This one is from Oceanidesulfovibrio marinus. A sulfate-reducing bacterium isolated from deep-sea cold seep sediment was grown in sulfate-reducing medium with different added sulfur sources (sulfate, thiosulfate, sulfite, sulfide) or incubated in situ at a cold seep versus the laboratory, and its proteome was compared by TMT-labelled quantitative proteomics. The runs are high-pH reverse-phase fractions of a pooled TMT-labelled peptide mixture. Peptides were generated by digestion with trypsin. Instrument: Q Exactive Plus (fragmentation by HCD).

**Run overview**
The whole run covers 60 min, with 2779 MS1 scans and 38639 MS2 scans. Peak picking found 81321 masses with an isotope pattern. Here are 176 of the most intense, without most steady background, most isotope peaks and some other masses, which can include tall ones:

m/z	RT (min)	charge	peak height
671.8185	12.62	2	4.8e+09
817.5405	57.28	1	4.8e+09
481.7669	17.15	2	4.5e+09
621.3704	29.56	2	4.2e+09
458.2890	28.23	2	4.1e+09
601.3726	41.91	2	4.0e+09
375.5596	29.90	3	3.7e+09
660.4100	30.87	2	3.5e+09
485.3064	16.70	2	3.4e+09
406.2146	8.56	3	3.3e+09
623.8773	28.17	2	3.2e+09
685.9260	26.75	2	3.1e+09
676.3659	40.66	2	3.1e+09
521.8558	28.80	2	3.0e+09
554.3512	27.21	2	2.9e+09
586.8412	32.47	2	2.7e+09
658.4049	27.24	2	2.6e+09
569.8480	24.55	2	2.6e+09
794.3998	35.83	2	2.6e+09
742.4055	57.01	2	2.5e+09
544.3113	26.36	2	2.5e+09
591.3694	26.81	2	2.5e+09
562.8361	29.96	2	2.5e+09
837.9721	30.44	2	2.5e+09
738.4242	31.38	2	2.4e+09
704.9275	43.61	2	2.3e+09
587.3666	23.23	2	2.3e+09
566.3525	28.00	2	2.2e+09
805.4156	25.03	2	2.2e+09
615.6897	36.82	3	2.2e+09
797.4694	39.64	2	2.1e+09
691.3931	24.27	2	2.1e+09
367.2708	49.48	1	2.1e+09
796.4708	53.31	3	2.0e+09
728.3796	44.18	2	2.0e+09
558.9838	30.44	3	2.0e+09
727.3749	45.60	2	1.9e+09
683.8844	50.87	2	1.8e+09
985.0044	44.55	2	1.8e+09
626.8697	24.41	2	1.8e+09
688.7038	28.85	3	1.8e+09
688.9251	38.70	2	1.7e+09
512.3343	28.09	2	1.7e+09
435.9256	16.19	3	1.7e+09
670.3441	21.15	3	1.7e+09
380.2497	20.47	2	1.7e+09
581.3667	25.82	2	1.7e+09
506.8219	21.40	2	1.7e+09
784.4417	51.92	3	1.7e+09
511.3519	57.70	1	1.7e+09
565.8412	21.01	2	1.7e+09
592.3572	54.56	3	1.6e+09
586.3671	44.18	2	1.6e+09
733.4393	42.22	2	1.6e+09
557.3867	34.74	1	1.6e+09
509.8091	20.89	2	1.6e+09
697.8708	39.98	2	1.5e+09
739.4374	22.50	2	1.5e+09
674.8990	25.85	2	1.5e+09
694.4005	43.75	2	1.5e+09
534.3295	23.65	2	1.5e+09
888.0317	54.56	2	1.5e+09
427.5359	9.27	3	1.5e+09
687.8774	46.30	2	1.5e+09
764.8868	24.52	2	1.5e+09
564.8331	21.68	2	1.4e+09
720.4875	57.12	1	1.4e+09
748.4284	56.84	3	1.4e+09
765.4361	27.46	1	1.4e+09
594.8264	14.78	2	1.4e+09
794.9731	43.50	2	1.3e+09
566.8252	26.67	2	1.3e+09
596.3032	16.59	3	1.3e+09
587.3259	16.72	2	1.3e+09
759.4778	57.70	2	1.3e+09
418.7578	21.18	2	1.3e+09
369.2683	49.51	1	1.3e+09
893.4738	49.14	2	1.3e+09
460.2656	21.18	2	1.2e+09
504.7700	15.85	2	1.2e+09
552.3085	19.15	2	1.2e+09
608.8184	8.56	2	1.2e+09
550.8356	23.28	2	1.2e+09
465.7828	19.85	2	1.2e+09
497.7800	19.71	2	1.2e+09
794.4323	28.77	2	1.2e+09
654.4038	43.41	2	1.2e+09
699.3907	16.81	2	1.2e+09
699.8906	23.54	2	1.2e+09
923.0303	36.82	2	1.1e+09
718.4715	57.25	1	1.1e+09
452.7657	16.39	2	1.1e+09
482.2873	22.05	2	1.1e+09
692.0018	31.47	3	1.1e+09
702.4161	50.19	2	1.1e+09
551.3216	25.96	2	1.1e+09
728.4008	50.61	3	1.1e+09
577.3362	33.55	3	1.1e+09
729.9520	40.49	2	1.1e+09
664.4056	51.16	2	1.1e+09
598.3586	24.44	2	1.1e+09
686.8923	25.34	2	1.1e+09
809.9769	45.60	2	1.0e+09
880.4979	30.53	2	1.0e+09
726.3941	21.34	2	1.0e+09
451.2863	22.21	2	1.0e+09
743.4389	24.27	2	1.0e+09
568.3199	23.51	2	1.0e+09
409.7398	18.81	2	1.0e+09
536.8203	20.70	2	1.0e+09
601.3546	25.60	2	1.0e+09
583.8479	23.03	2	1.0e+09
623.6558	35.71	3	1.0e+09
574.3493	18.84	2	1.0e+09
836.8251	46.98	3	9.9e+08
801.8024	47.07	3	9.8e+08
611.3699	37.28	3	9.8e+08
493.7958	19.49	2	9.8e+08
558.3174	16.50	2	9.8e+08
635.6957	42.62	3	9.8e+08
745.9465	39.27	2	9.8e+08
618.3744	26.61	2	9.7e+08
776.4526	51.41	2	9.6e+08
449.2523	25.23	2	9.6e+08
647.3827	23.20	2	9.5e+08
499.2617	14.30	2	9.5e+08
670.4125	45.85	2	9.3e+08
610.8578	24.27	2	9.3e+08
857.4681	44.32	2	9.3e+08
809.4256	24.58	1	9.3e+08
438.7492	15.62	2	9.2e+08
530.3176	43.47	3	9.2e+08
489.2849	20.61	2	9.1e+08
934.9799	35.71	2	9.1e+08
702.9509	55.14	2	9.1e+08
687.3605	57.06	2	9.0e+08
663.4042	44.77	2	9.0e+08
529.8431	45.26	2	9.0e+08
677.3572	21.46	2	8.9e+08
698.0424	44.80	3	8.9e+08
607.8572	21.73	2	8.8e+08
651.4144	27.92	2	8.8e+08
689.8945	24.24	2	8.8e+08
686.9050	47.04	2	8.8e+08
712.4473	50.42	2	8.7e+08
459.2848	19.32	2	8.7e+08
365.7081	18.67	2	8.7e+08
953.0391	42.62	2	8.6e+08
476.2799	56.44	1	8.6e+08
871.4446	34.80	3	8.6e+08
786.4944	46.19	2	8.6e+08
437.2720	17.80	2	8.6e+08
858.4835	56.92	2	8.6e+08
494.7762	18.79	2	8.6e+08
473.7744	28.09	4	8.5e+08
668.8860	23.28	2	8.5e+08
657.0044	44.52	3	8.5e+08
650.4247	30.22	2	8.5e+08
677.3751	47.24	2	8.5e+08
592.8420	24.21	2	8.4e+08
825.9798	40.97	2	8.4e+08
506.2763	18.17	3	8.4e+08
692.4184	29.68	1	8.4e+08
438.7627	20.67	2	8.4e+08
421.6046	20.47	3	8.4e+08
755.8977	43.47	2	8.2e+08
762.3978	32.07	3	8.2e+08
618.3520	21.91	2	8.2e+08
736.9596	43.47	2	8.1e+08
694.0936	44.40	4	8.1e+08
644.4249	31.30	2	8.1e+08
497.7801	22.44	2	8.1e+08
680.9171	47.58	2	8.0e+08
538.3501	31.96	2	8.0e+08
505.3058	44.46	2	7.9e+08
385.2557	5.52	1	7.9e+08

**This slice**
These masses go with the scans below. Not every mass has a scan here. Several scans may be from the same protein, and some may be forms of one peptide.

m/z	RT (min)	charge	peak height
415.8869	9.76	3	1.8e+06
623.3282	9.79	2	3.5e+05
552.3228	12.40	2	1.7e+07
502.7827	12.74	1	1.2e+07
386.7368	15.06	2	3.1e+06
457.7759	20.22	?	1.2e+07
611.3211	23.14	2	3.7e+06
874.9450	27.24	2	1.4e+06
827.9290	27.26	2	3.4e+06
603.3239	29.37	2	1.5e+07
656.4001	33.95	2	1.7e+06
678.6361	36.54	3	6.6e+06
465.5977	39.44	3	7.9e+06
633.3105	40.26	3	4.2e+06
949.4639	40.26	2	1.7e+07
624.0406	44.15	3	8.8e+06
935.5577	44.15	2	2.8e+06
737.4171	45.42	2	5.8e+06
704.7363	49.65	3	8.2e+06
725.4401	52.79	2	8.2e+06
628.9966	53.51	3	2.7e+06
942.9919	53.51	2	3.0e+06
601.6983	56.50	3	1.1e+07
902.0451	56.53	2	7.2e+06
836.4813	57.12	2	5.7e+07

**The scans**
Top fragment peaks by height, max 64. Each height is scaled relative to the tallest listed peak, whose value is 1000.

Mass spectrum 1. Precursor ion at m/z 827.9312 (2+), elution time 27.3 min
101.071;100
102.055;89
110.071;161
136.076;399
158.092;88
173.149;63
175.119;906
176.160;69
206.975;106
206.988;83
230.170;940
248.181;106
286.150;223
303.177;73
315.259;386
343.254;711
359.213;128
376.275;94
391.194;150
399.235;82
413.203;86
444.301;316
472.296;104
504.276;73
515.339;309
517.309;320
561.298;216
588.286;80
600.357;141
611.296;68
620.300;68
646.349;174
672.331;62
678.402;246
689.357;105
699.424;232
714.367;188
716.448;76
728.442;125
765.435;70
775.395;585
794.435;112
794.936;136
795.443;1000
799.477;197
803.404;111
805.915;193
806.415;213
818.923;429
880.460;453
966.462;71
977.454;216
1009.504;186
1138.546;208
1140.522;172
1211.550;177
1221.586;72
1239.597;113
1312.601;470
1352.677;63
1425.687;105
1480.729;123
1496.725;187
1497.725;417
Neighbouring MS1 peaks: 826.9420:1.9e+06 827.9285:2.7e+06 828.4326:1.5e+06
Match: [TMT6plex]-LTAYSDEETLQR (confidence 0.99)
Source protein: Sensory/regulatory protein RpfC (DQK91_20235, A0A6P1ZCD9)
Labelled peaks: 175.119 -> y1; 303.177 -> y2; 517.309 -> y4; 646.349 -> y5; 775.395 -> y6; 977.454 -> y8; 1140.522 -> y9; 1211.550 -> y10; 1312.601 -> y11; 343.254 -> b1; 444.301 -> b2; 515.339 -> b3; 678.402 -> b4; 765.435 -> b5; 880.460 -> b6; 1009.504 -> b7; 1138.546 -> b8; 1239.597 -> b9; 1352.677 -> b10; 1480.729 -> b11; 158.092 -> y1-17; 286.150 -> y2-17; 399.235 -> y3-17; 1221.586 -> b9-18; 315.259 -> a1; 818.923 -> prec-18^2+; 101.071 -> imm. Q; 102.055 -> imm. E; 136.076 -> imm. Y; 230.170 -> intact tag

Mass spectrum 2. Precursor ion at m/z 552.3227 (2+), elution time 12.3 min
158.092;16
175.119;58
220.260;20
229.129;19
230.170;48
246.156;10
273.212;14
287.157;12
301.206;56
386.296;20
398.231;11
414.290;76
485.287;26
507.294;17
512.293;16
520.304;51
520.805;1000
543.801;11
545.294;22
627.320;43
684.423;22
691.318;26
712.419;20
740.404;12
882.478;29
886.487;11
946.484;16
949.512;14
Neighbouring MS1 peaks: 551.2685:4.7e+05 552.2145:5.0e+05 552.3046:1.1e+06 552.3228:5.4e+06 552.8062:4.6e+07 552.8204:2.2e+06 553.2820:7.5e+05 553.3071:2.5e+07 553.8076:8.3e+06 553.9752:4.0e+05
Match: [TMT6plex]-LTASQGAAR (confidence 0.35); alternatively [TMT6plex]-ITASQGAAR (confidence 0.35)
Leucine and isoleucine cannot be told apart here.
Source protein: Class II fructose-bisphosphate aldolase (DQK91_13080, A0A6P1ZFB1), if the peptide is right
Labelled peaks (best match): 175.119 -> y1; 246.156 -> y2; 158.092 -> y1-17; 229.129 -> y2-17; 712.419 -> b5-18; 543.801 -> prec-17^2+; 230.170 -> intact tag

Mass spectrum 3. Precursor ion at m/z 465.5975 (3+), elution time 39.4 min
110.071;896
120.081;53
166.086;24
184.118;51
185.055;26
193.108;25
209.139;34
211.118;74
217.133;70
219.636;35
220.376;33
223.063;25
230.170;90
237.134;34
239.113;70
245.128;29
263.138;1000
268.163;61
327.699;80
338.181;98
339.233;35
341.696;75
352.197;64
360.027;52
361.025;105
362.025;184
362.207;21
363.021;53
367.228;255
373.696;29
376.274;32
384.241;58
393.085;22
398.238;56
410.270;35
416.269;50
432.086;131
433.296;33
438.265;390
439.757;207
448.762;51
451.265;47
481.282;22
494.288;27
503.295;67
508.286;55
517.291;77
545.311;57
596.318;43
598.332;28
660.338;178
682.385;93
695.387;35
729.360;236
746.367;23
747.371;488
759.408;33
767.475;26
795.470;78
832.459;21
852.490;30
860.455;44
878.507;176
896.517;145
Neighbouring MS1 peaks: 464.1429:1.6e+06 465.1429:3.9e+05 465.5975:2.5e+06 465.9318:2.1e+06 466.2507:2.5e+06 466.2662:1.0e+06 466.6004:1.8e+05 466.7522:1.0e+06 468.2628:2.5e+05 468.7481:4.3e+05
Match: [TMT6plex]-HAPFITHVPF (confidence 0.99)
Source protein: Membrane protein insertase YidC (yidC, A0A6P1ZLU5)
Labelled peaks: 166.086 -> y1; 263.138 -> y2; 362.207 -> y3; 367.228 -> b1; 184.118 -> b1^2+; 438.265 -> b2; 219.636 -> b2^2+; 268.163 -> b3^2+; 682.385 -> b4; 341.696 -> b4^2+; 795.470 -> b5; 398.238 -> b5^2+; 896.517 -> b6; 448.762 -> b6^2+; 517.291 -> b7^2+; 245.128 -> y2-18; 695.387 -> y6-18; 878.507 -> b6-18; 439.757 -> b6-18^2+; 508.286 -> b7-18^2+; 339.233 -> a1; 410.270 -> a2; 767.475 -> a5; 209.139 -> int HV-28; 211.118 -> int TH-28; 237.134 -> int HV; 239.113 -> int TH; 338.181 -> int THV; 352.197 -> int ITH; 451.265 -> int ITHV; 596.318 -> int PFITH; 110.071 -> imm. H; 120.081 -> imm. F; 230.170 -> intact tag

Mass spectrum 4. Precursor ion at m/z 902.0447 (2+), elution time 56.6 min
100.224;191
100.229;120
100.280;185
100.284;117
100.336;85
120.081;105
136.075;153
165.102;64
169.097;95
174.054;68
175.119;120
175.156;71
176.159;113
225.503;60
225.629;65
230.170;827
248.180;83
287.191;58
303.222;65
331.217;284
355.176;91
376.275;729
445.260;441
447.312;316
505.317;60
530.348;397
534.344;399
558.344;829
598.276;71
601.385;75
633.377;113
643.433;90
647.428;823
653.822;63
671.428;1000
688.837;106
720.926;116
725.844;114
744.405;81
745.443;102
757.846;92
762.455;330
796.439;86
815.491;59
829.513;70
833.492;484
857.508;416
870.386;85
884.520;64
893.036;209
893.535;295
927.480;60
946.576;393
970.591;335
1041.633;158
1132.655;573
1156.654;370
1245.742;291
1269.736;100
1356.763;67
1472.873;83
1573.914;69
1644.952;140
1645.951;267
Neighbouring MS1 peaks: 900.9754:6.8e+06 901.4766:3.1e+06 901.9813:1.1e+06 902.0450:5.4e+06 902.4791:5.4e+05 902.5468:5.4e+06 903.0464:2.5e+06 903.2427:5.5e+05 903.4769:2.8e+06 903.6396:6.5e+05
Match: [TMT6plex]-TNIIWLADLSAK[TMT6plex] (confidence 0.99)
Source protein: Membrane protein insertase YidC (yidC, A0A6P1ZLU5)
Labelled peaks: 376.275 -> y1; 447.312 -> y2; 534.344 -> y3; 647.428 -> y4; 762.455 -> y5; 833.492 -> y6; 946.576 -> y7; 1132.655 -> y8; 1245.742 -> y9; 1472.873 -> y11; 331.217 -> b1; 445.260 -> b2; 558.344 -> b3; 671.428 -> b4; 857.508 -> b5; 970.591 -> b6; 1041.633 -> b7; 1156.654 -> b8; 1269.736 -> b9; 1356.763 -> b10; 303.222 -> a1; 530.348 -> a3; 643.433 -> a4; 829.513 -> a5; 893.036 -> prec-18^2+; 893.535 -> prec-17^2+; 230.170 -> intact tag

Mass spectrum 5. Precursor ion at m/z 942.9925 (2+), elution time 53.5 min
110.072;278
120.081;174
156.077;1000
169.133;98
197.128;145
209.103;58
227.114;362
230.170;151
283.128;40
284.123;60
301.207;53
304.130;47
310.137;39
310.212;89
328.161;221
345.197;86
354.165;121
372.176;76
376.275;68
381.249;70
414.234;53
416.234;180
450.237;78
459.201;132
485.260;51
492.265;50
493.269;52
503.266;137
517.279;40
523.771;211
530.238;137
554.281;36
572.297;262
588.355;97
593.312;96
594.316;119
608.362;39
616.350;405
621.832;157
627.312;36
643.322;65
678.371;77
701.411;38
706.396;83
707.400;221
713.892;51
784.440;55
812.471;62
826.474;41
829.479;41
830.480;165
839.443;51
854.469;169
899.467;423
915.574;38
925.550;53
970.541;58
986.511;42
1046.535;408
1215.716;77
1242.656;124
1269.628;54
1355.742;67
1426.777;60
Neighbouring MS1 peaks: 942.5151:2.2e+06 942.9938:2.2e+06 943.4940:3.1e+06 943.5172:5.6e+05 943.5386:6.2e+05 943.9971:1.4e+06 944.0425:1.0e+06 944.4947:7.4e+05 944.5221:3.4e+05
Match: [TMT6plex]-ADSLPADFPVIAMTAH (confidence 0.99)
Source protein: Sensory/regulatory protein RpfC (DQK91_20235, A0A6P1ZCD9)
Labelled peaks: 156.077 -> y1; 227.114 -> y2; 328.161 -> y3; 459.201 -> y4; 530.238 -> y5; 643.322 -> y6; 839.443 -> y8; 986.511 -> y9; 1269.628 -> y12; 301.207 -> b1; 416.234 -> b2; 503.266 -> b3; 616.350 -> b4; 784.440 -> b6; 899.467 -> b7; 1046.535 -> b8; 1242.656 -> b10; 1355.742 -> b11; 1426.777 -> b12; 209.103 -> y2-18; 485.260 -> b3-18; 588.355 -> a4; 169.133 -> int PV-28; 197.128 -> int PV; 284.123 -> int PAD; 304.130 -> int AMT; 310.212 -> int PVI; 381.249 -> int PVIA; 627.312 -> int PADFPV; 110.072 -> imm. H; 120.081 -> imm. F; 230.170 -> intact tag

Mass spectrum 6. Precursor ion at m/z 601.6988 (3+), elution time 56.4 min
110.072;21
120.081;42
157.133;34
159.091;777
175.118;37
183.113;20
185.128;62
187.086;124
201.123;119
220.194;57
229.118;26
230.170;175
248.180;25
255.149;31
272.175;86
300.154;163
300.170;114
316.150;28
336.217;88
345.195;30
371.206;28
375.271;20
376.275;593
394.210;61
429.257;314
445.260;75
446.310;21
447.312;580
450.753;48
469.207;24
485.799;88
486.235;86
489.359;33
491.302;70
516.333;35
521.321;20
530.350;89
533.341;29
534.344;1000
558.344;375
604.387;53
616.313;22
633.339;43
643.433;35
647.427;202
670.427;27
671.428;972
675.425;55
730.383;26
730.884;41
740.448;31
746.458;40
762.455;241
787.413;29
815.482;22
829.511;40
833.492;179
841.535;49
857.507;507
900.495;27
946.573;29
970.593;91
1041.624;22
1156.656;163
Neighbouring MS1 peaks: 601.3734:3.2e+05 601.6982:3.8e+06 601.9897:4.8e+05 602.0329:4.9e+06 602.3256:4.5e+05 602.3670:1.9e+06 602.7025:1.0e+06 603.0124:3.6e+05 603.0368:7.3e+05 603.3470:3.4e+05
The same neutral mass as scan 4, at another charge and at about the same time. Shared peaks include that scan's b8, y1, y2, y3, y4, y5, y6 and y7.
Match: [TMT6plex]-TNIIWLADLSAK[TMT6plex] (confidence 0.99)
Source protein: Membrane protein insertase YidC (yidC, A0A6P1ZLU5)
Labelled peaks: 376.275 -> y1; 447.312 -> y2; 534.344 -> y3; 647.427 -> y4; 762.455 -> y5; 833.492 -> y6; 946.573 -> y7; 445.260 -> b2; 558.344 -> b3; 671.428 -> b4; 857.507 -> b5; 970.593 -> b6; 1041.624 -> b7; 1156.656 -> b8; 516.333 -> y3-18; 815.482 -> y6-18; 530.350 -> a3; 643.433 -> a4; 829.511 -> a5; 157.133 -> int LA-28; 183.113 -> int LS-18; 185.128 -> int LA; 201.123 -> int LS; 229.118 -> int DL; 272.175 -> int IW-28; 300.154 -> int LAD; 300.170 -> int IW; 316.150 -> int DLS; 371.206 -> int WLA; 486.235 -> int WLAD; 159.091 -> imm. W; 230.170 -> intact tag

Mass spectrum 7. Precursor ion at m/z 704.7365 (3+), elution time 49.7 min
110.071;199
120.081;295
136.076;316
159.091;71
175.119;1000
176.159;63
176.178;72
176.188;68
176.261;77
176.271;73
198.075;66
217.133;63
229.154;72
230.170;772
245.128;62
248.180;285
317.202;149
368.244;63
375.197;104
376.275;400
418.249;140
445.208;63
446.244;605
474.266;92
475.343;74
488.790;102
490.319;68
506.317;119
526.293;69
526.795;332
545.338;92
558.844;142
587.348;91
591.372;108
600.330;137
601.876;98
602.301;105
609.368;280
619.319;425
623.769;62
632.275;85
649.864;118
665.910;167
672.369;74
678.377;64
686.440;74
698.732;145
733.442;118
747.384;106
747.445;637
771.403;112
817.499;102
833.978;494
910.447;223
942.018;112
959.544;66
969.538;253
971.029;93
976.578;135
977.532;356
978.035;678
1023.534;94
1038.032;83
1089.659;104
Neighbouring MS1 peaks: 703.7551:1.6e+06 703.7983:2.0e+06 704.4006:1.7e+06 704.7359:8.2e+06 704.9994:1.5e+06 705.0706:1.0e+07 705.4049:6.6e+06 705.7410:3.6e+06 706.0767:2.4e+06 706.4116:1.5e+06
Match: [TMT6plex]-SEPFGYLIK[TMT6plex]PFAER (confidence 0.99)
Source protein: Sensory/regulatory protein RpfC (DQK91_20235, A0A6P1ZCD9)
Labelled peaks: 175.119 -> y1; 375.197 -> y3; 619.319 -> y5; 976.578 -> y6; 488.790 -> y6^2+; 1089.659 -> y7; 545.338 -> y7^2+; 601.876 -> y8^2+; 833.978 -> y12^2+; 317.202 -> b1; 446.244 -> b2; 747.384 -> b5; 910.447 -> b6; 1023.534 -> b7; 747.445 -> b9^2+; 969.538 -> b13^2+; 959.544 -> y6-17; 418.249 -> a2; 698.732 -> prec-18^3+; 217.133 -> int PF-28; 245.128 -> int PF; 445.208 -> int PFAE; 120.081 -> imm. F; 136.076 -> imm. Y; 230.170 -> intact tag

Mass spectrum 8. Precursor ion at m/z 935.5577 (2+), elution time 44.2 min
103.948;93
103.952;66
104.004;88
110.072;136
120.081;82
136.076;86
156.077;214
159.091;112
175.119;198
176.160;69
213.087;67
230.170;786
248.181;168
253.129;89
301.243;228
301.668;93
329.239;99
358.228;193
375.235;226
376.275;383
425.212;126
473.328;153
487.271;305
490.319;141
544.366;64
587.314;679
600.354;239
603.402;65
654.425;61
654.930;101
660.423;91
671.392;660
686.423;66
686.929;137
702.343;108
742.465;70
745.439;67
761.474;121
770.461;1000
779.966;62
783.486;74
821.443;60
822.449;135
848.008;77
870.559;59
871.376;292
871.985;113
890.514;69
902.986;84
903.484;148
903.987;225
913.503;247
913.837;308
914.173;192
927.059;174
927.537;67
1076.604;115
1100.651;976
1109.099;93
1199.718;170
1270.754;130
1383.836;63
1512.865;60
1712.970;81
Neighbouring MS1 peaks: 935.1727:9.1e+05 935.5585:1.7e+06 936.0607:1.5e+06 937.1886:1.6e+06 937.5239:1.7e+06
Match: [TMT6plex]-QELAVPLETGLNK[TMT6plex] (confidence 0.99)
Source protein: protein-glutamate O-methyltransferase (DQK91_06770, A0A6P1ZLQ4)
Labelled peaks: 376.275 -> y1; 490.319 -> y2; 603.402 -> y3; 660.423 -> y4; 761.474 -> y5; 890.514 -> y6; 1100.651 -> y8; 1199.718 -> y9; 1270.754 -> y10; 1383.836 -> y11; 358.228 -> b1; 487.271 -> b2; 600.354 -> b3; 671.392 -> b4; 770.461 -> b5; 742.465 -> a5; 230.170 -> intact tag

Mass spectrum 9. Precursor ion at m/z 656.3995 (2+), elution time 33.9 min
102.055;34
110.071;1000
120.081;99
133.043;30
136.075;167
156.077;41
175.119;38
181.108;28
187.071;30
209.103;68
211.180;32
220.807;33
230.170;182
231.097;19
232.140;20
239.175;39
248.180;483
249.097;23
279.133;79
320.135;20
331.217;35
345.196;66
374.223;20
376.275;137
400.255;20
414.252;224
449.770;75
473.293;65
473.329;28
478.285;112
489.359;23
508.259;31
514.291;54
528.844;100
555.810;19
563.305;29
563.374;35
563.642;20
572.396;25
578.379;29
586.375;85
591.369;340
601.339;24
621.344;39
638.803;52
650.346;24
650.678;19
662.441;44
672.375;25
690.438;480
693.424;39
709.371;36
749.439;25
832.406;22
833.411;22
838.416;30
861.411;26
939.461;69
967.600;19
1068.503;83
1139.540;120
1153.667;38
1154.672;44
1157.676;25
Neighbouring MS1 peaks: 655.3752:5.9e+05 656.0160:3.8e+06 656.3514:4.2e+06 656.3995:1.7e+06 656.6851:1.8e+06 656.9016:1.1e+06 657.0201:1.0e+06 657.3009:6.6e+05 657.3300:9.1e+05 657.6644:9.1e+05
Match: [TMT6plex]-DYITTIK[TMT6plex] (confidence 0.90)
Source protein: Sensory/regulatory protein RpfC (DQK91_20235, A0A6P1ZCD9)
Labelled peaks: 376.275 -> y1; 489.359 -> y2; 967.600 -> y6; 345.196 -> b1; 508.259 -> b2; 621.344 -> b3; 572.396 -> y3-18; 136.075 -> imm. Y; 230.170 -> intact tag

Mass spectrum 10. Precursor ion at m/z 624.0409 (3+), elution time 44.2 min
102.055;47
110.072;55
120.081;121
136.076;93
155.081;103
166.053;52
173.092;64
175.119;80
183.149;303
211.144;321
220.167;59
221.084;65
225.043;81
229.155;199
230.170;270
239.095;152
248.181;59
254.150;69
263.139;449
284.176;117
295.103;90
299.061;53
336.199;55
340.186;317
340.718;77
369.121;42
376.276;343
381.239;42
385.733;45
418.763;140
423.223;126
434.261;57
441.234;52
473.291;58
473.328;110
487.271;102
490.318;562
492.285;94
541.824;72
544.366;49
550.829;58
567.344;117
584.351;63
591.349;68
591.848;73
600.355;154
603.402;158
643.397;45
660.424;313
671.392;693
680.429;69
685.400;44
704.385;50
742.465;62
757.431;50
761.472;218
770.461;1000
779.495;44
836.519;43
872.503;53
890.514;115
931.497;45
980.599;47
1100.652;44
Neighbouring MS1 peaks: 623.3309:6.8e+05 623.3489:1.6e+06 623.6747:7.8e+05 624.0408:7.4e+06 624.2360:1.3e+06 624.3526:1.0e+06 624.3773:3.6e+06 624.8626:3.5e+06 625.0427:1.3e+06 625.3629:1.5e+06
Same neutral mass as scan 8, in a different charge state and at about the same time. The peaks in common include that scan's b5, y1, y2, y3, y4, y5, y6 and y8.
Match: [TMT6plex]-QELAVPLETGLNK[TMT6plex] (confidence 0.99)
Source protein: protein-glutamate O-methyltransferase (DQK91_06770, A0A6P1ZLQ4)
Labelled peaks: 376.276 -> y1; 490.318 -> y2; 603.402 -> y3; 660.424 -> y4; 761.472 -> y5; 381.239 -> y5^2+; 890.514 -> y6; 1100.652 -> y8; 550.829 -> y8^2+; 487.271 -> b2; 600.355 -> b3; 671.392 -> b4; 770.461 -> b5; 980.599 -> b7; 473.291 -> y2-17; 643.397 -> y4-17; 872.503 -> y6-18; 541.824 -> y8-18^2+; 591.848 -> y9-17^2+; 742.465 -> a5; 183.149 -> int PL-28; 211.144 -> int PL; 340.186 -> int PLE; 441.234 -> int PLET; 102.055 -> imm. E; 230.170 -> intact tag

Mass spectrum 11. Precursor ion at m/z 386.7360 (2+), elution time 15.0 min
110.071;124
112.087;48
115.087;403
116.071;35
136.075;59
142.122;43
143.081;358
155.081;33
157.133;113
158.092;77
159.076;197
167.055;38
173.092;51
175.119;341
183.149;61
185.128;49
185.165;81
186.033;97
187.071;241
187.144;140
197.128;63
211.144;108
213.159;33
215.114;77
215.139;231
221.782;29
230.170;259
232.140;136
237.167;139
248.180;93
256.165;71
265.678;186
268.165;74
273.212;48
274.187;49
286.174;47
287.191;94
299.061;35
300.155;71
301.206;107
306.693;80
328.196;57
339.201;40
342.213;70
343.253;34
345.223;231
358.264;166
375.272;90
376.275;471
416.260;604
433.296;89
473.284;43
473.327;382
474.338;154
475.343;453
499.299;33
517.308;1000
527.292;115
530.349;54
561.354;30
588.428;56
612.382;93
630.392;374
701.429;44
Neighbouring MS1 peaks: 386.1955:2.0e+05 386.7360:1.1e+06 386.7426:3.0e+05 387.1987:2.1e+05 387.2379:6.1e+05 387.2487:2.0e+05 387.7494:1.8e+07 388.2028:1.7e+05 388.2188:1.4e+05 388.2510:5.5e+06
Match: AALTAIGR (confidence 0.90)
Source protein: Fumarate reductase iron-sulfur subunit (DQK91_19495, A0A6P1ZFC1)
Labelled peaks: 175.119 -> y1; 232.140 -> y2; 345.223 -> y3; 416.260 -> y4; 517.308 -> y5; 630.392 -> y6; 701.429 -> y7; 143.081 -> b2; 256.165 -> b3; 158.092 -> y1-17; 215.114 -> y2-17; 328.196 -> y3-17; 499.299 -> y5-18; 612.382 -> y6-18; 306.693 -> y6-18^2+; 342.213 -> y7-18^2+; 339.201 -> b4-18; 115.087 -> a2; 155.081 -> int TA-18; 157.133 -> int AL-28; 173.092 -> int TA; 185.128 -> int AL; 187.144 -> int LT-28; 197.128 -> int LT-18; 215.139 -> int LT; 268.165 -> int ALT-18; 286.174 -> int ALT; 112.087 -> imm. R-17

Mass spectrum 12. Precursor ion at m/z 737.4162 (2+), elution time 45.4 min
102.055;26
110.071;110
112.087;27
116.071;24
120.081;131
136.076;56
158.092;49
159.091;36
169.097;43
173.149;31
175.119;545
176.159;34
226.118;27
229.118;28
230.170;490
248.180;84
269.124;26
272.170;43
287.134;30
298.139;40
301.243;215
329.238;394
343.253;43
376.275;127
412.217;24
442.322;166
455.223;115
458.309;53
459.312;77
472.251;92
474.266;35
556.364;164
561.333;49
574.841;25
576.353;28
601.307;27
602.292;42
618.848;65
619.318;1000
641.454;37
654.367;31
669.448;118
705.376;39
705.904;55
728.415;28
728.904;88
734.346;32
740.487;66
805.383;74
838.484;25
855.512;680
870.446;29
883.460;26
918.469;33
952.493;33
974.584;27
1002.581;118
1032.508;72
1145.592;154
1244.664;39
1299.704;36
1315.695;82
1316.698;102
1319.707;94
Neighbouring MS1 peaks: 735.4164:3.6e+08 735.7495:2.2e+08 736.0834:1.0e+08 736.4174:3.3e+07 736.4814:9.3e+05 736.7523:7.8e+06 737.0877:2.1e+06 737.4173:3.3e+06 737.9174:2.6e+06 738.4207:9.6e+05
Match: [TMT6plex]-VLNIADFPAER (confidence 0.99)
Source protein: Class II fructose-bisphosphate aldolase (DQK91_13080, A0A6P1ZFB1)
Labelled peaks: 175.119 -> y1; 472.251 -> y4; 619.318 -> y5; 734.346 -> y6; 805.383 -> y7; 918.469 -> y8; 1032.508 -> y9; 1145.592 -> y10; 329.238 -> b1; 442.322 -> b2; 556.364 -> b3; 669.448 -> b4; 740.487 -> b5; 855.512 -> b6; 1002.581 -> b7; 1299.704 -> b10; 158.092 -> y1-17; 287.134 -> y2-17; 455.223 -> y4-17; 601.307 -> y5-18; 602.292 -> y5-17; 838.484 -> b6-17; 301.243 -> a1; 641.454 -> a4; 974.584 -> a7; 728.415 -> prec-18^2+; 728.904 -> prec-17^2+; 169.097 -> int PA; 298.139 -> int PAE; 102.055 -> imm. E; 112.087 -> imm. R-17; 120.081 -> imm. F; 230.170 -> intact tag

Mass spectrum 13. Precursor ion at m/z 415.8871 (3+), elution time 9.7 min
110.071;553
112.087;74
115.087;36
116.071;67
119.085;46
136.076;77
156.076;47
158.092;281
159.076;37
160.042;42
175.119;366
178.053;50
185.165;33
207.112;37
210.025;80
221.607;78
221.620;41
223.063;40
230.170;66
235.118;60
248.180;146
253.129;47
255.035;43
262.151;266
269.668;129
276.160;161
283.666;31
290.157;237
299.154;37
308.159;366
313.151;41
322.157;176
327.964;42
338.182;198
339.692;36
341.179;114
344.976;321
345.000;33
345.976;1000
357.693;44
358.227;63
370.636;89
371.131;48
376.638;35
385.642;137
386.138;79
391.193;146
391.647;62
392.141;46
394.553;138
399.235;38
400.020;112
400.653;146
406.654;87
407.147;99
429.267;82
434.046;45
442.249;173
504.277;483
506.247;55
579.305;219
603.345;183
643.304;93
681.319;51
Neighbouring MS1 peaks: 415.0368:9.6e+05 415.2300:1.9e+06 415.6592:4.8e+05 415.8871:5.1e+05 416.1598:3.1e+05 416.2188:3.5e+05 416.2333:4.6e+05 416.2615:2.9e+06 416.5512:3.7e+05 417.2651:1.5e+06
Match: [TMT6plex]-M[Oxidation]EHVLESR (confidence 0.99)
Source protein: protein-glutamate O-methyltransferase (DQK91_06770, A0A6P1ZLQ4)
Labelled peaks: 175.119 -> y1; 262.151 -> y2; 391.193 -> y3; 504.277 -> y4; 603.345 -> y5; 506.247 -> b2; 643.304 -> b3; 322.157 -> b3^2+; 158.092 -> y1-17; 442.249 -> b2-64; 579.305 -> b3-64; 313.151 -> b3-18^2+; 394.553 -> prec-64^3+; 110.071 -> imm. H; 112.087 -> imm. R-17; 230.170 -> intact tag

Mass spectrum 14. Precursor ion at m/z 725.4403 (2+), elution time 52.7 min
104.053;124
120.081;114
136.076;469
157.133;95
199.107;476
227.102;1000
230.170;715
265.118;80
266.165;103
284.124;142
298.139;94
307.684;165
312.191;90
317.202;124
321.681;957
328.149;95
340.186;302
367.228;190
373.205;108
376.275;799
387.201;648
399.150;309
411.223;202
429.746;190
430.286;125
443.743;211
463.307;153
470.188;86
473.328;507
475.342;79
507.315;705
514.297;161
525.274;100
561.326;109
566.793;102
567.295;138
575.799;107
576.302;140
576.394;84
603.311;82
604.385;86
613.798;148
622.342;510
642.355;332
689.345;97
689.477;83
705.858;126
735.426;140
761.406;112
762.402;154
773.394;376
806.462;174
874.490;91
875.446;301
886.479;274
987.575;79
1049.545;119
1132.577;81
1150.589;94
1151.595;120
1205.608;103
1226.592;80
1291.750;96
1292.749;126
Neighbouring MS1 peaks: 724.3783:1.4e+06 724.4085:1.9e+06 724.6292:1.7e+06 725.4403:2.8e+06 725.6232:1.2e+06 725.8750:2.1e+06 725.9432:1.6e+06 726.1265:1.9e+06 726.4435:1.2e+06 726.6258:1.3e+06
Match: [TMT6plex]-SLMAELLSK[TMT6plex] (confidence 0.90)
Source protein: protein-glutamate O-methyltransferase (DQK91_06770, A0A6P1ZLQ4)
Labelled peaks: 376.275 -> y1; 463.307 -> y2; 576.394 -> y3; 689.477 -> y4; 317.202 -> b1; 430.286 -> b2; 561.326 -> b3; 761.406 -> b5; 874.490 -> b6; 987.575 -> b7; 104.053 -> imm. M; 230.170 -> intact tag

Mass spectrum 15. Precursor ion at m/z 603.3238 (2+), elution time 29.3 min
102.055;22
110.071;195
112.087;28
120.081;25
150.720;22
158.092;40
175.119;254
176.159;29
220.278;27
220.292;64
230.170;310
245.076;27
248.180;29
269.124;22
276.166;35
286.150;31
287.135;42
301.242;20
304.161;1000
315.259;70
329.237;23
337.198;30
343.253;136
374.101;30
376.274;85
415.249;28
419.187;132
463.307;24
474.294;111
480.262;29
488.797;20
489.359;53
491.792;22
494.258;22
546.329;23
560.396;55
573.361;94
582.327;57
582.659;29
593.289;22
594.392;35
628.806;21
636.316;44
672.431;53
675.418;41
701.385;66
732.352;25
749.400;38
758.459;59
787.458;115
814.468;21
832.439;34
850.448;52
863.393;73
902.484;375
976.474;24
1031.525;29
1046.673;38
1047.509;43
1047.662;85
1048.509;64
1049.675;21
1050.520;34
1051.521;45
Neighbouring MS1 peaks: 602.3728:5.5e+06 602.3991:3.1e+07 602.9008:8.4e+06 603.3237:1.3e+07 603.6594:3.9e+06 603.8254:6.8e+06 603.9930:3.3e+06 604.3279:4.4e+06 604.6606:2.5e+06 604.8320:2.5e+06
Match: [TMT6plex]-IMVVDDER (confidence 0.99)
Source protein: Sensory/regulatory protein RpfC (DQK91_20235, A0A6P1ZCD9)
Labelled peaks: 175.119 -> y1; 304.161 -> y2; 419.187 -> y3; 732.352 -> y6; 863.393 -> y7; 343.253 -> b1; 474.294 -> b2; 573.361 -> b3; 672.431 -> b4; 787.458 -> b5; 902.484 -> b6; 1031.525 -> b7; 158.092 -> y1-17; 286.150 -> y2-18; 287.135 -> y2-17; 315.259 -> a1; 245.076 -> int DE; 102.055 -> imm. E; 112.087 -> imm. R-17; 230.170 -> intact tag
Probably mixed in: [TMT6plex]-YENLTHM[Oxidation]DALK[TMT6plex], 3+, precursor 603.66. Ions: 376.274 -> y1; 489.359 -> y2; 560.396 -> y3; 636.316 -> b3; 675.418 -> y4; 749.400 -> b4; 850.448 -> b5

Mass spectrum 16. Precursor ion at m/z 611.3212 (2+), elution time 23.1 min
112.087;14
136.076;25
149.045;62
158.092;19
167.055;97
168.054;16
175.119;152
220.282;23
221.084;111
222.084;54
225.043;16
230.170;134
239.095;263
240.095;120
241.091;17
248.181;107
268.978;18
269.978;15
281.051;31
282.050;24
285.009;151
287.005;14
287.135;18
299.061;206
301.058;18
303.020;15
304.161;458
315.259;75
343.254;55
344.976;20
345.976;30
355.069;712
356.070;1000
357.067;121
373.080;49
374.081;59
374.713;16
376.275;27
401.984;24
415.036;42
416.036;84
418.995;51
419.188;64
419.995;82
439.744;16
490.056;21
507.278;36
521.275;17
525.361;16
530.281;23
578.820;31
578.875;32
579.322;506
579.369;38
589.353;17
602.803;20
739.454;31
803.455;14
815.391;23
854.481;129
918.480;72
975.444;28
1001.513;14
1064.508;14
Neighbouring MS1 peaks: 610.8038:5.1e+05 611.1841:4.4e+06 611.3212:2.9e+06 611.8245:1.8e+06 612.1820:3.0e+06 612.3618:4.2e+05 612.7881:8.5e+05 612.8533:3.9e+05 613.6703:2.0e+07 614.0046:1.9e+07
Relative to scan 15, this peptide measures about 15.99 Da heavier. The peaks in common include scan 15's b1, y1, y2 and y3. Moved by the same mass: scan 15's b3 to 589.353, b5 to 803.455, b6 to 918.480.
Match: [TMT6plex]-IM[Oxidation]VVDDER (confidence 0.99)
Source protein: Sensory/regulatory protein RpfC (DQK91_20235, A0A6P1ZCD9)
Labelled peaks: 175.119 -> y1; 304.161 -> y2; 419.188 -> y3; 343.254 -> b1; 589.353 -> b3; 803.455 -> b5; 918.480 -> b6; 158.092 -> y1-17; 287.135 -> y2-17; 815.391 -> y7-64; 525.361 -> b3-64; 739.454 -> b5-64; 854.481 -> b6-64; 315.259 -> a1; 579.322 -> prec-64^2+; 602.803 -> prec-17^2+; 112.087 -> imm. R-17; 230.170 -> intact tag

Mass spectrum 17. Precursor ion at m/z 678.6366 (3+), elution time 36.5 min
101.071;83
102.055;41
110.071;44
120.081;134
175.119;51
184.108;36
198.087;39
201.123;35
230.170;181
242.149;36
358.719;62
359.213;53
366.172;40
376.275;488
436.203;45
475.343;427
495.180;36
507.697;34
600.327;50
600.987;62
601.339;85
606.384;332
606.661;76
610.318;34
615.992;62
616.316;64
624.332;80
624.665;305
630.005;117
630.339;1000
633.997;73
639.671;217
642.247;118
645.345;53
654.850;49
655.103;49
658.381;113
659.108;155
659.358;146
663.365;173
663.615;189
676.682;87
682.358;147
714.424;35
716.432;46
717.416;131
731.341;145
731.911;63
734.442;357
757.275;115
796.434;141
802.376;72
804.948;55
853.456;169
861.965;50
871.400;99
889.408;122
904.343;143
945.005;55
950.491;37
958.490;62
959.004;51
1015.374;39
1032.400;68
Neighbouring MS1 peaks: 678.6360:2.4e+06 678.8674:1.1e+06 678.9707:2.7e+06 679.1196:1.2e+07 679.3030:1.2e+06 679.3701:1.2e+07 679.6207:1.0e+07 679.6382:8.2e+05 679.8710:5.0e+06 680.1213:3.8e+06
Match: [TMT6plex]-EEQDASLQFDFC[Carbamidomethyl]C[Carbamidomethyl]R (confidence 0.99)
Source protein: Fumarate reductase iron-sulfur subunit (DQK91_19495, A0A6P1ZFC1)
Labelled peaks: 175.119 -> y1; 495.180 -> y3; 642.247 -> y4; 757.275 -> y5; 904.343 -> y6; 1032.400 -> y7; 359.213 -> b1; 616.316 -> b3; 731.341 -> b4; 802.376 -> b5; 889.408 -> b6; 1015.374 -> y7-17; 507.697 -> y7-18^2+; 871.400 -> b6-18; 101.071 -> imm. Q; 102.055 -> imm. E; 120.081 -> imm. F; 230.170 -> intact tag

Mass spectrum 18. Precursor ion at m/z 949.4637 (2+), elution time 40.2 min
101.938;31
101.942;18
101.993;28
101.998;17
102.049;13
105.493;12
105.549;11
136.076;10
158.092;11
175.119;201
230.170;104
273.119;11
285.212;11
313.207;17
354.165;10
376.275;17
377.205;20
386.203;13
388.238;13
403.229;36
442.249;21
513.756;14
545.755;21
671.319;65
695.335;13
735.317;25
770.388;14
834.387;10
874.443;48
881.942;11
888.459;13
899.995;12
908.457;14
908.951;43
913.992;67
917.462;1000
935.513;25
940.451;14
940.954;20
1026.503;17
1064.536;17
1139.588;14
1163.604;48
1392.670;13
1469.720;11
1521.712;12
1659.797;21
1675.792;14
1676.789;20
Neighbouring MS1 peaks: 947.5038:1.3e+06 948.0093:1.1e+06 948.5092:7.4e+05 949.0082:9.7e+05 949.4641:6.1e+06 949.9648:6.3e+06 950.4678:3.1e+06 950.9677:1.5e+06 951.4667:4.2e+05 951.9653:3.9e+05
Match: [TMT6plex]-M[Oxidation]ENDVANAIYELDR (confidence 0.99)
Source protein: Fumarate reductase iron-sulfur subunit (DQK91_19495, A0A6P1ZFC1)
Labelled peaks: 175.119 -> y1; 403.229 -> y3; 695.335 -> y5; 1064.536 -> y9; 1163.604 -> y10; 1392.670 -> y12; 1521.712 -> y13; 377.205 -> b1; 735.317 -> b4; 834.387 -> b5; 158.092 -> y1-17; 273.119 -> y2-17; 386.203 -> y3-17; 442.249 -> b2-64; 671.319 -> b4-64; 770.388 -> b5-64; 1026.503 -> b8-64; 1139.588 -> b9-64; 1659.797 -> b13-64; 917.462 -> prec-64^2+; 940.451 -> prec-18^2+; 940.954 -> prec-17^2+; 136.076 -> imm. Y; 230.170 -> intact tag

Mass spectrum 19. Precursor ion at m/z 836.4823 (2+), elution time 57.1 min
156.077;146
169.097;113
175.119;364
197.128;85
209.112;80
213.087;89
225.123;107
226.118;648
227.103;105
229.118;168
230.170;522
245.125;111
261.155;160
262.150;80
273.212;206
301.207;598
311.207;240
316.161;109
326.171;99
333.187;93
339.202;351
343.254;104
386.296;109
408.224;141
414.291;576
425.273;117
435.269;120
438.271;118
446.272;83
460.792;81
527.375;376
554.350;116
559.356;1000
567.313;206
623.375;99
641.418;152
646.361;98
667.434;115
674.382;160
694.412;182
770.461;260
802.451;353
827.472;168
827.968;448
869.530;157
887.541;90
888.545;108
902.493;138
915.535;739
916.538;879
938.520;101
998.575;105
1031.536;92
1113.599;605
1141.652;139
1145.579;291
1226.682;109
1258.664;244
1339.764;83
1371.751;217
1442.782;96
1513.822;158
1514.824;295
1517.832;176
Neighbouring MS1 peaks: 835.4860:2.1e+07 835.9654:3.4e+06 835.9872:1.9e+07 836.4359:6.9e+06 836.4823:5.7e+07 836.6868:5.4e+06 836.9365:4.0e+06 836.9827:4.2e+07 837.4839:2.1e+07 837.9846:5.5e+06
Match: [TMT6plex]-ALLNEVEDILASR (confidence 0.99)
Source protein: Sensory/regulatory protein RpfC (DQK91_20235, A0A6P1ZCD9)
Labelled peaks: 175.119 -> y1; 262.150 -> y2; 333.187 -> y3; 446.272 -> y4; 559.356 -> y5; 674.382 -> y6; 902.493 -> y8; 1031.536 -> y9; 1145.579 -> y10; 1258.664 -> y11; 1371.751 -> y12; 301.207 -> b1; 414.291 -> b2; 527.375 -> b3; 641.418 -> b4; 770.461 -> b5; 869.530 -> b6; 998.575 -> b7; 1113.599 -> b8; 1226.682 -> b9; 1339.764 -> b10; 245.125 -> y2-17; 316.161 -> y3-17; 273.212 -> a1; 386.296 -> a2; 827.472 -> prec-18^2+; 827.968 -> prec-17^2+; 229.118 -> int EV; 230.170 -> intact tag

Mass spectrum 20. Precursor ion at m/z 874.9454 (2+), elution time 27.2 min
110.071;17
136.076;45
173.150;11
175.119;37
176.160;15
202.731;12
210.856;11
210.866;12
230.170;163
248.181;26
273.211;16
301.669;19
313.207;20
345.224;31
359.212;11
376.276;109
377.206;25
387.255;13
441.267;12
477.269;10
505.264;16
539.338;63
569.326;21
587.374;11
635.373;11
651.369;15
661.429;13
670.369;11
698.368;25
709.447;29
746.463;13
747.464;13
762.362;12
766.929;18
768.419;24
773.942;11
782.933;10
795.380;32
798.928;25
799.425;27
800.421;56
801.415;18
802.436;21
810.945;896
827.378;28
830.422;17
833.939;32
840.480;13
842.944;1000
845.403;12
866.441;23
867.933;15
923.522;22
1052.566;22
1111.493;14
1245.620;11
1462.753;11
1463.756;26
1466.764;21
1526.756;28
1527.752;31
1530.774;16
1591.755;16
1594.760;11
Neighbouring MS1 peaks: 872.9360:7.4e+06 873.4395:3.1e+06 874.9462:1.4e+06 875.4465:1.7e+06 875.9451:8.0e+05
Match: [TMT6plex]-M[Oxidation]QQEM[Oxidation]MGLYK[TMT6plex] (confidence 0.85)
Source protein: Membrane protein insertase YidC (yidC, A0A6P1ZLU5)
Labelled peaks: 376.276 -> y1; 539.338 -> y2; 709.447 -> y4; 840.480 -> y5; 377.206 -> b1; 505.264 -> b2; 762.362 -> b4; 923.522 -> y6-64; 1052.566 -> y7-64; 441.267 -> b2-64; 569.326 -> b3-64; 698.368 -> b4-64; 845.403 -> b5-64; 477.269 -> a2; 842.944 -> prec-64^2+; 866.441 -> prec-17^2+; 136.076 -> imm. Y; 230.170 -> intact tag

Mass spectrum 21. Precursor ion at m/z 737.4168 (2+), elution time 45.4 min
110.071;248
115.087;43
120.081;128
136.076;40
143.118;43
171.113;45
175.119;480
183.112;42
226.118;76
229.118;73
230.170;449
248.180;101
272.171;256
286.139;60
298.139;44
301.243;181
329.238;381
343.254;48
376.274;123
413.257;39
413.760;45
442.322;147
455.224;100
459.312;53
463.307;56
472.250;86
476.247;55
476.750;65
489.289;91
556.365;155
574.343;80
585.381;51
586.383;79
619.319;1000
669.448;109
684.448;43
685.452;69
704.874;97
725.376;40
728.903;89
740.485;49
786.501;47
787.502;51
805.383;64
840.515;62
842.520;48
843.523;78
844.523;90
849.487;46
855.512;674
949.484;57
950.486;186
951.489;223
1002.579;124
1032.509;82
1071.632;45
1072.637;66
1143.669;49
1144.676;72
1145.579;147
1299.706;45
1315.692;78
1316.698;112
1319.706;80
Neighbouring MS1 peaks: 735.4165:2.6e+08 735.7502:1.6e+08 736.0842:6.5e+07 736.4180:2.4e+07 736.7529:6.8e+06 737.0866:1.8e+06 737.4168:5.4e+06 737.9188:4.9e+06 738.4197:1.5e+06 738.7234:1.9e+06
Same precursor as scan 12 and at about the same time. Recurring here: scan 12's b6, b7, b10, y1, y4, y5, y7 and y9.
Match: [TMT6plex]-VLNIADFPAER (confidence 0.99)
Source protein: Class II fructose-bisphosphate aldolase (DQK91_13080, A0A6P1ZFB1)
Labelled peaks: 175.119 -> y1; 472.250 -> y4; 619.319 -> y5; 805.383 -> y7; 1032.509 -> y9; 329.238 -> b1; 442.322 -> b2; 556.365 -> b3; 669.448 -> b4; 740.485 -> b5; 855.512 -> b6; 1002.579 -> b7; 1299.706 -> b10; 455.224 -> y4-17; 301.243 -> a1; 728.903 -> prec-17^2+; 298.139 -> int PAE; 120.081 -> imm. F; 230.170 -> intact tag

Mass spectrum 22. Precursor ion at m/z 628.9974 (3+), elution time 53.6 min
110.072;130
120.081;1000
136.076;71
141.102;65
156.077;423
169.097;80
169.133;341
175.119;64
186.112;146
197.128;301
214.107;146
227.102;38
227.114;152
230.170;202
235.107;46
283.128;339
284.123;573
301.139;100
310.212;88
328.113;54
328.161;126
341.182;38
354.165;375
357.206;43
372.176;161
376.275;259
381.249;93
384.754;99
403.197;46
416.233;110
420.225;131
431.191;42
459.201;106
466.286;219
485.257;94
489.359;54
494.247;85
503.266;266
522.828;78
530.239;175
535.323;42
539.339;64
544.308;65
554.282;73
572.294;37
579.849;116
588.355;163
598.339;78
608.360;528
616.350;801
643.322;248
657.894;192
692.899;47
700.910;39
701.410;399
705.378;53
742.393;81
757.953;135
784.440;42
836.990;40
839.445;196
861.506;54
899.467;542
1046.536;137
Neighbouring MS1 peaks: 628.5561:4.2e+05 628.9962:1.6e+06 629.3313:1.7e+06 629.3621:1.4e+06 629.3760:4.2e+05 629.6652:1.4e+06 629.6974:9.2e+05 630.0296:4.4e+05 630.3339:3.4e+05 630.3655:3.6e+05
The same neutral mass as scan 5, in a different charge state and at about the same time. Shared peaks include that scan's b8, y1, y2, y3, y4, y5, y6 and y8.
Match: [TMT6plex]-ADSLPADFPVIAMTAH (confidence 0.99)
Source protein: Sensory/regulatory protein RpfC (DQK91_20235, A0A6P1ZCD9)
Labelled peaks: 156.077 -> y1; 227.114 -> y2; 328.161 -> y3; 459.201 -> y4; 530.239 -> y5; 643.322 -> y6; 742.393 -> y7; 839.445 -> y8; 420.225 -> y8^2+; 416.233 -> b2; 503.266 -> b3; 616.350 -> b4; 784.440 -> b6; 899.467 -> b7; 1046.536 -> b8; 485.257 -> b3-18; 598.339 -> b4-18; 588.355 -> a4; 141.102 -> int PA-28; 169.097 -> int PA; 169.133 -> int PV-28; 197.128 -> int PV; 284.123 -> int PAD; 310.212 -> int PVI; 381.249 -> int PVIA; 431.191 -> int PADF; 110.072 -> imm. H; 120.081 -> imm. F; 230.170 -> intact tag

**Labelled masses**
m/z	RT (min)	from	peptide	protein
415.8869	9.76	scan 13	[TMT6plex]-M[Oxidation]EHVLESR	protein-glutamate O-methyltransferase (A0A6P1ZLQ4)
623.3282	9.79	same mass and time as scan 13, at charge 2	[TMT6plex]-M[Oxidation]EHVLESR	protein-glutamate O-methyltransferase (A0A6P1ZLQ4)
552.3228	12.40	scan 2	[TMT6plex]-LTASQGAAR (only a guess)	Class II fructose-bisphosphate aldolase (A0A6P1ZFB1), if the peptide is right
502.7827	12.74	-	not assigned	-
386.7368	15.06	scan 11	AALTAIGR	Fumarate reductase iron-sulfur subunit (A0A6P1ZFC1)
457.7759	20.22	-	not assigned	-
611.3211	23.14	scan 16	[TMT6plex]-IM[Oxidation]VVDDER	Sensory/regulatory protein RpfC (A0A6P1ZCD9)
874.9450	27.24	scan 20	[TMT6plex]-M[Oxidation]QQEM[Oxidation]MGLYK[TMT6plex]	yidC
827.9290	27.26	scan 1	[TMT6plex]-LTAYSDEETLQR	Sensory/regulatory protein RpfC (A0A6P1ZCD9)
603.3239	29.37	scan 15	[TMT6plex]-IMVVDDER	Sensory/regulatory protein RpfC (A0A6P1ZCD9)
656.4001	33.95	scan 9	[TMT6plex]-DYITTIK[TMT6plex]	Sensory/regulatory protein RpfC (A0A6P1ZCD9)
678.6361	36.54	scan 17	[TMT6plex]-EEQDASLQFDFC[Carbamidomethyl]C[Carbamidomethyl]R	Fumarate reductase iron-sulfur subunit (A0A6P1ZFC1)
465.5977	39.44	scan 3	[TMT6plex]-HAPFITHVPF	yidC
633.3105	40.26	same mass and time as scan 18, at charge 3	[TMT6plex]-M[Oxidation]ENDVANAIYELDR	Fumarate reductase iron-sulfur subunit (A0A6P1ZFC1)
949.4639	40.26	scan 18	[TMT6plex]-M[Oxidation]ENDVANAIYELDR	Fumarate reductase iron-sulfur subunit (A0A6P1ZFC1)
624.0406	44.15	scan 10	[TMT6plex]-QELAVPLETGLNK[TMT6plex]	protein-glutamate O-methyltransferase (A0A6P1ZLQ4)
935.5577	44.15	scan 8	[TMT6plex]-QELAVPLETGLNK[TMT6plex]	protein-glutamate O-methyltransferase (A0A6P1ZLQ4)
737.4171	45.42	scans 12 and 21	[TMT6plex]-VLNIADFPAER	Class II fructose-bisphosphate aldolase (A0A6P1ZFB1)
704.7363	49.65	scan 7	[TMT6plex]-SEPFGYLIK[TMT6plex]PFAER	Sensory/regulatory protein RpfC (A0A6P1ZCD9)
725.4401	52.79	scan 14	[TMT6plex]-SLMAELLSK[TMT6plex]	protein-glutamate O-methyltransferase (A0A6P1ZLQ4)
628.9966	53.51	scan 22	[TMT6plex]-ADSLPADFPVIAMTAH	Sensory/regulatory protein RpfC (A0A6P1ZCD9)
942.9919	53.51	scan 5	[TMT6plex]-ADSLPADFPVIAMTAH	Sensory/regulatory protein RpfC (A0A6P1ZCD9)
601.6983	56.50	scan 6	[TMT6plex]-TNIIWLADLSAK[TMT6plex]	yidC
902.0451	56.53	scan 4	[TMT6plex]-TNIIWLADLSAK[TMT6plex]	yidC
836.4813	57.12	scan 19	[TMT6plex]-ALLNEVEDILASR	Sensory/regulatory protein RpfC (A0A6P1ZCD9)

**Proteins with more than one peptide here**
- Scans 1, 5, 7, 9, 15, 16, 19 and 22: 6 peptides of Sensory/regulatory protein RpfC (DQK91_20235, A0A6P1ZCD9). These scans cover residues 12-19, 88-99, 103-116, 185-191, 475-490 and 516-528 of its 539 residues.
- Scans 3, 4, 6 and 20: 3 peptides of Membrane protein insertase YidC (yidC, A0A6P1ZLU5). These scans cover residues 411-420 and 455-476 of its 549 residues.
- Scans 8, 10, 13 and 14: 3 peptides of protein-glutamate O-methyltransferase (DQK91_06770, A0A6P1ZLQ4). These scans cover residues 89-97, 605-617 and 1065-1072 of its 1257 residues.
- Scans 11, 17 and 18: 3 peptides of Fumarate reductase iron-sulfur subunit (DQK91_19495, A0A6P1ZFC1). These scans cover residues 45-58, 136-149 and 234-241 of its 250 residues.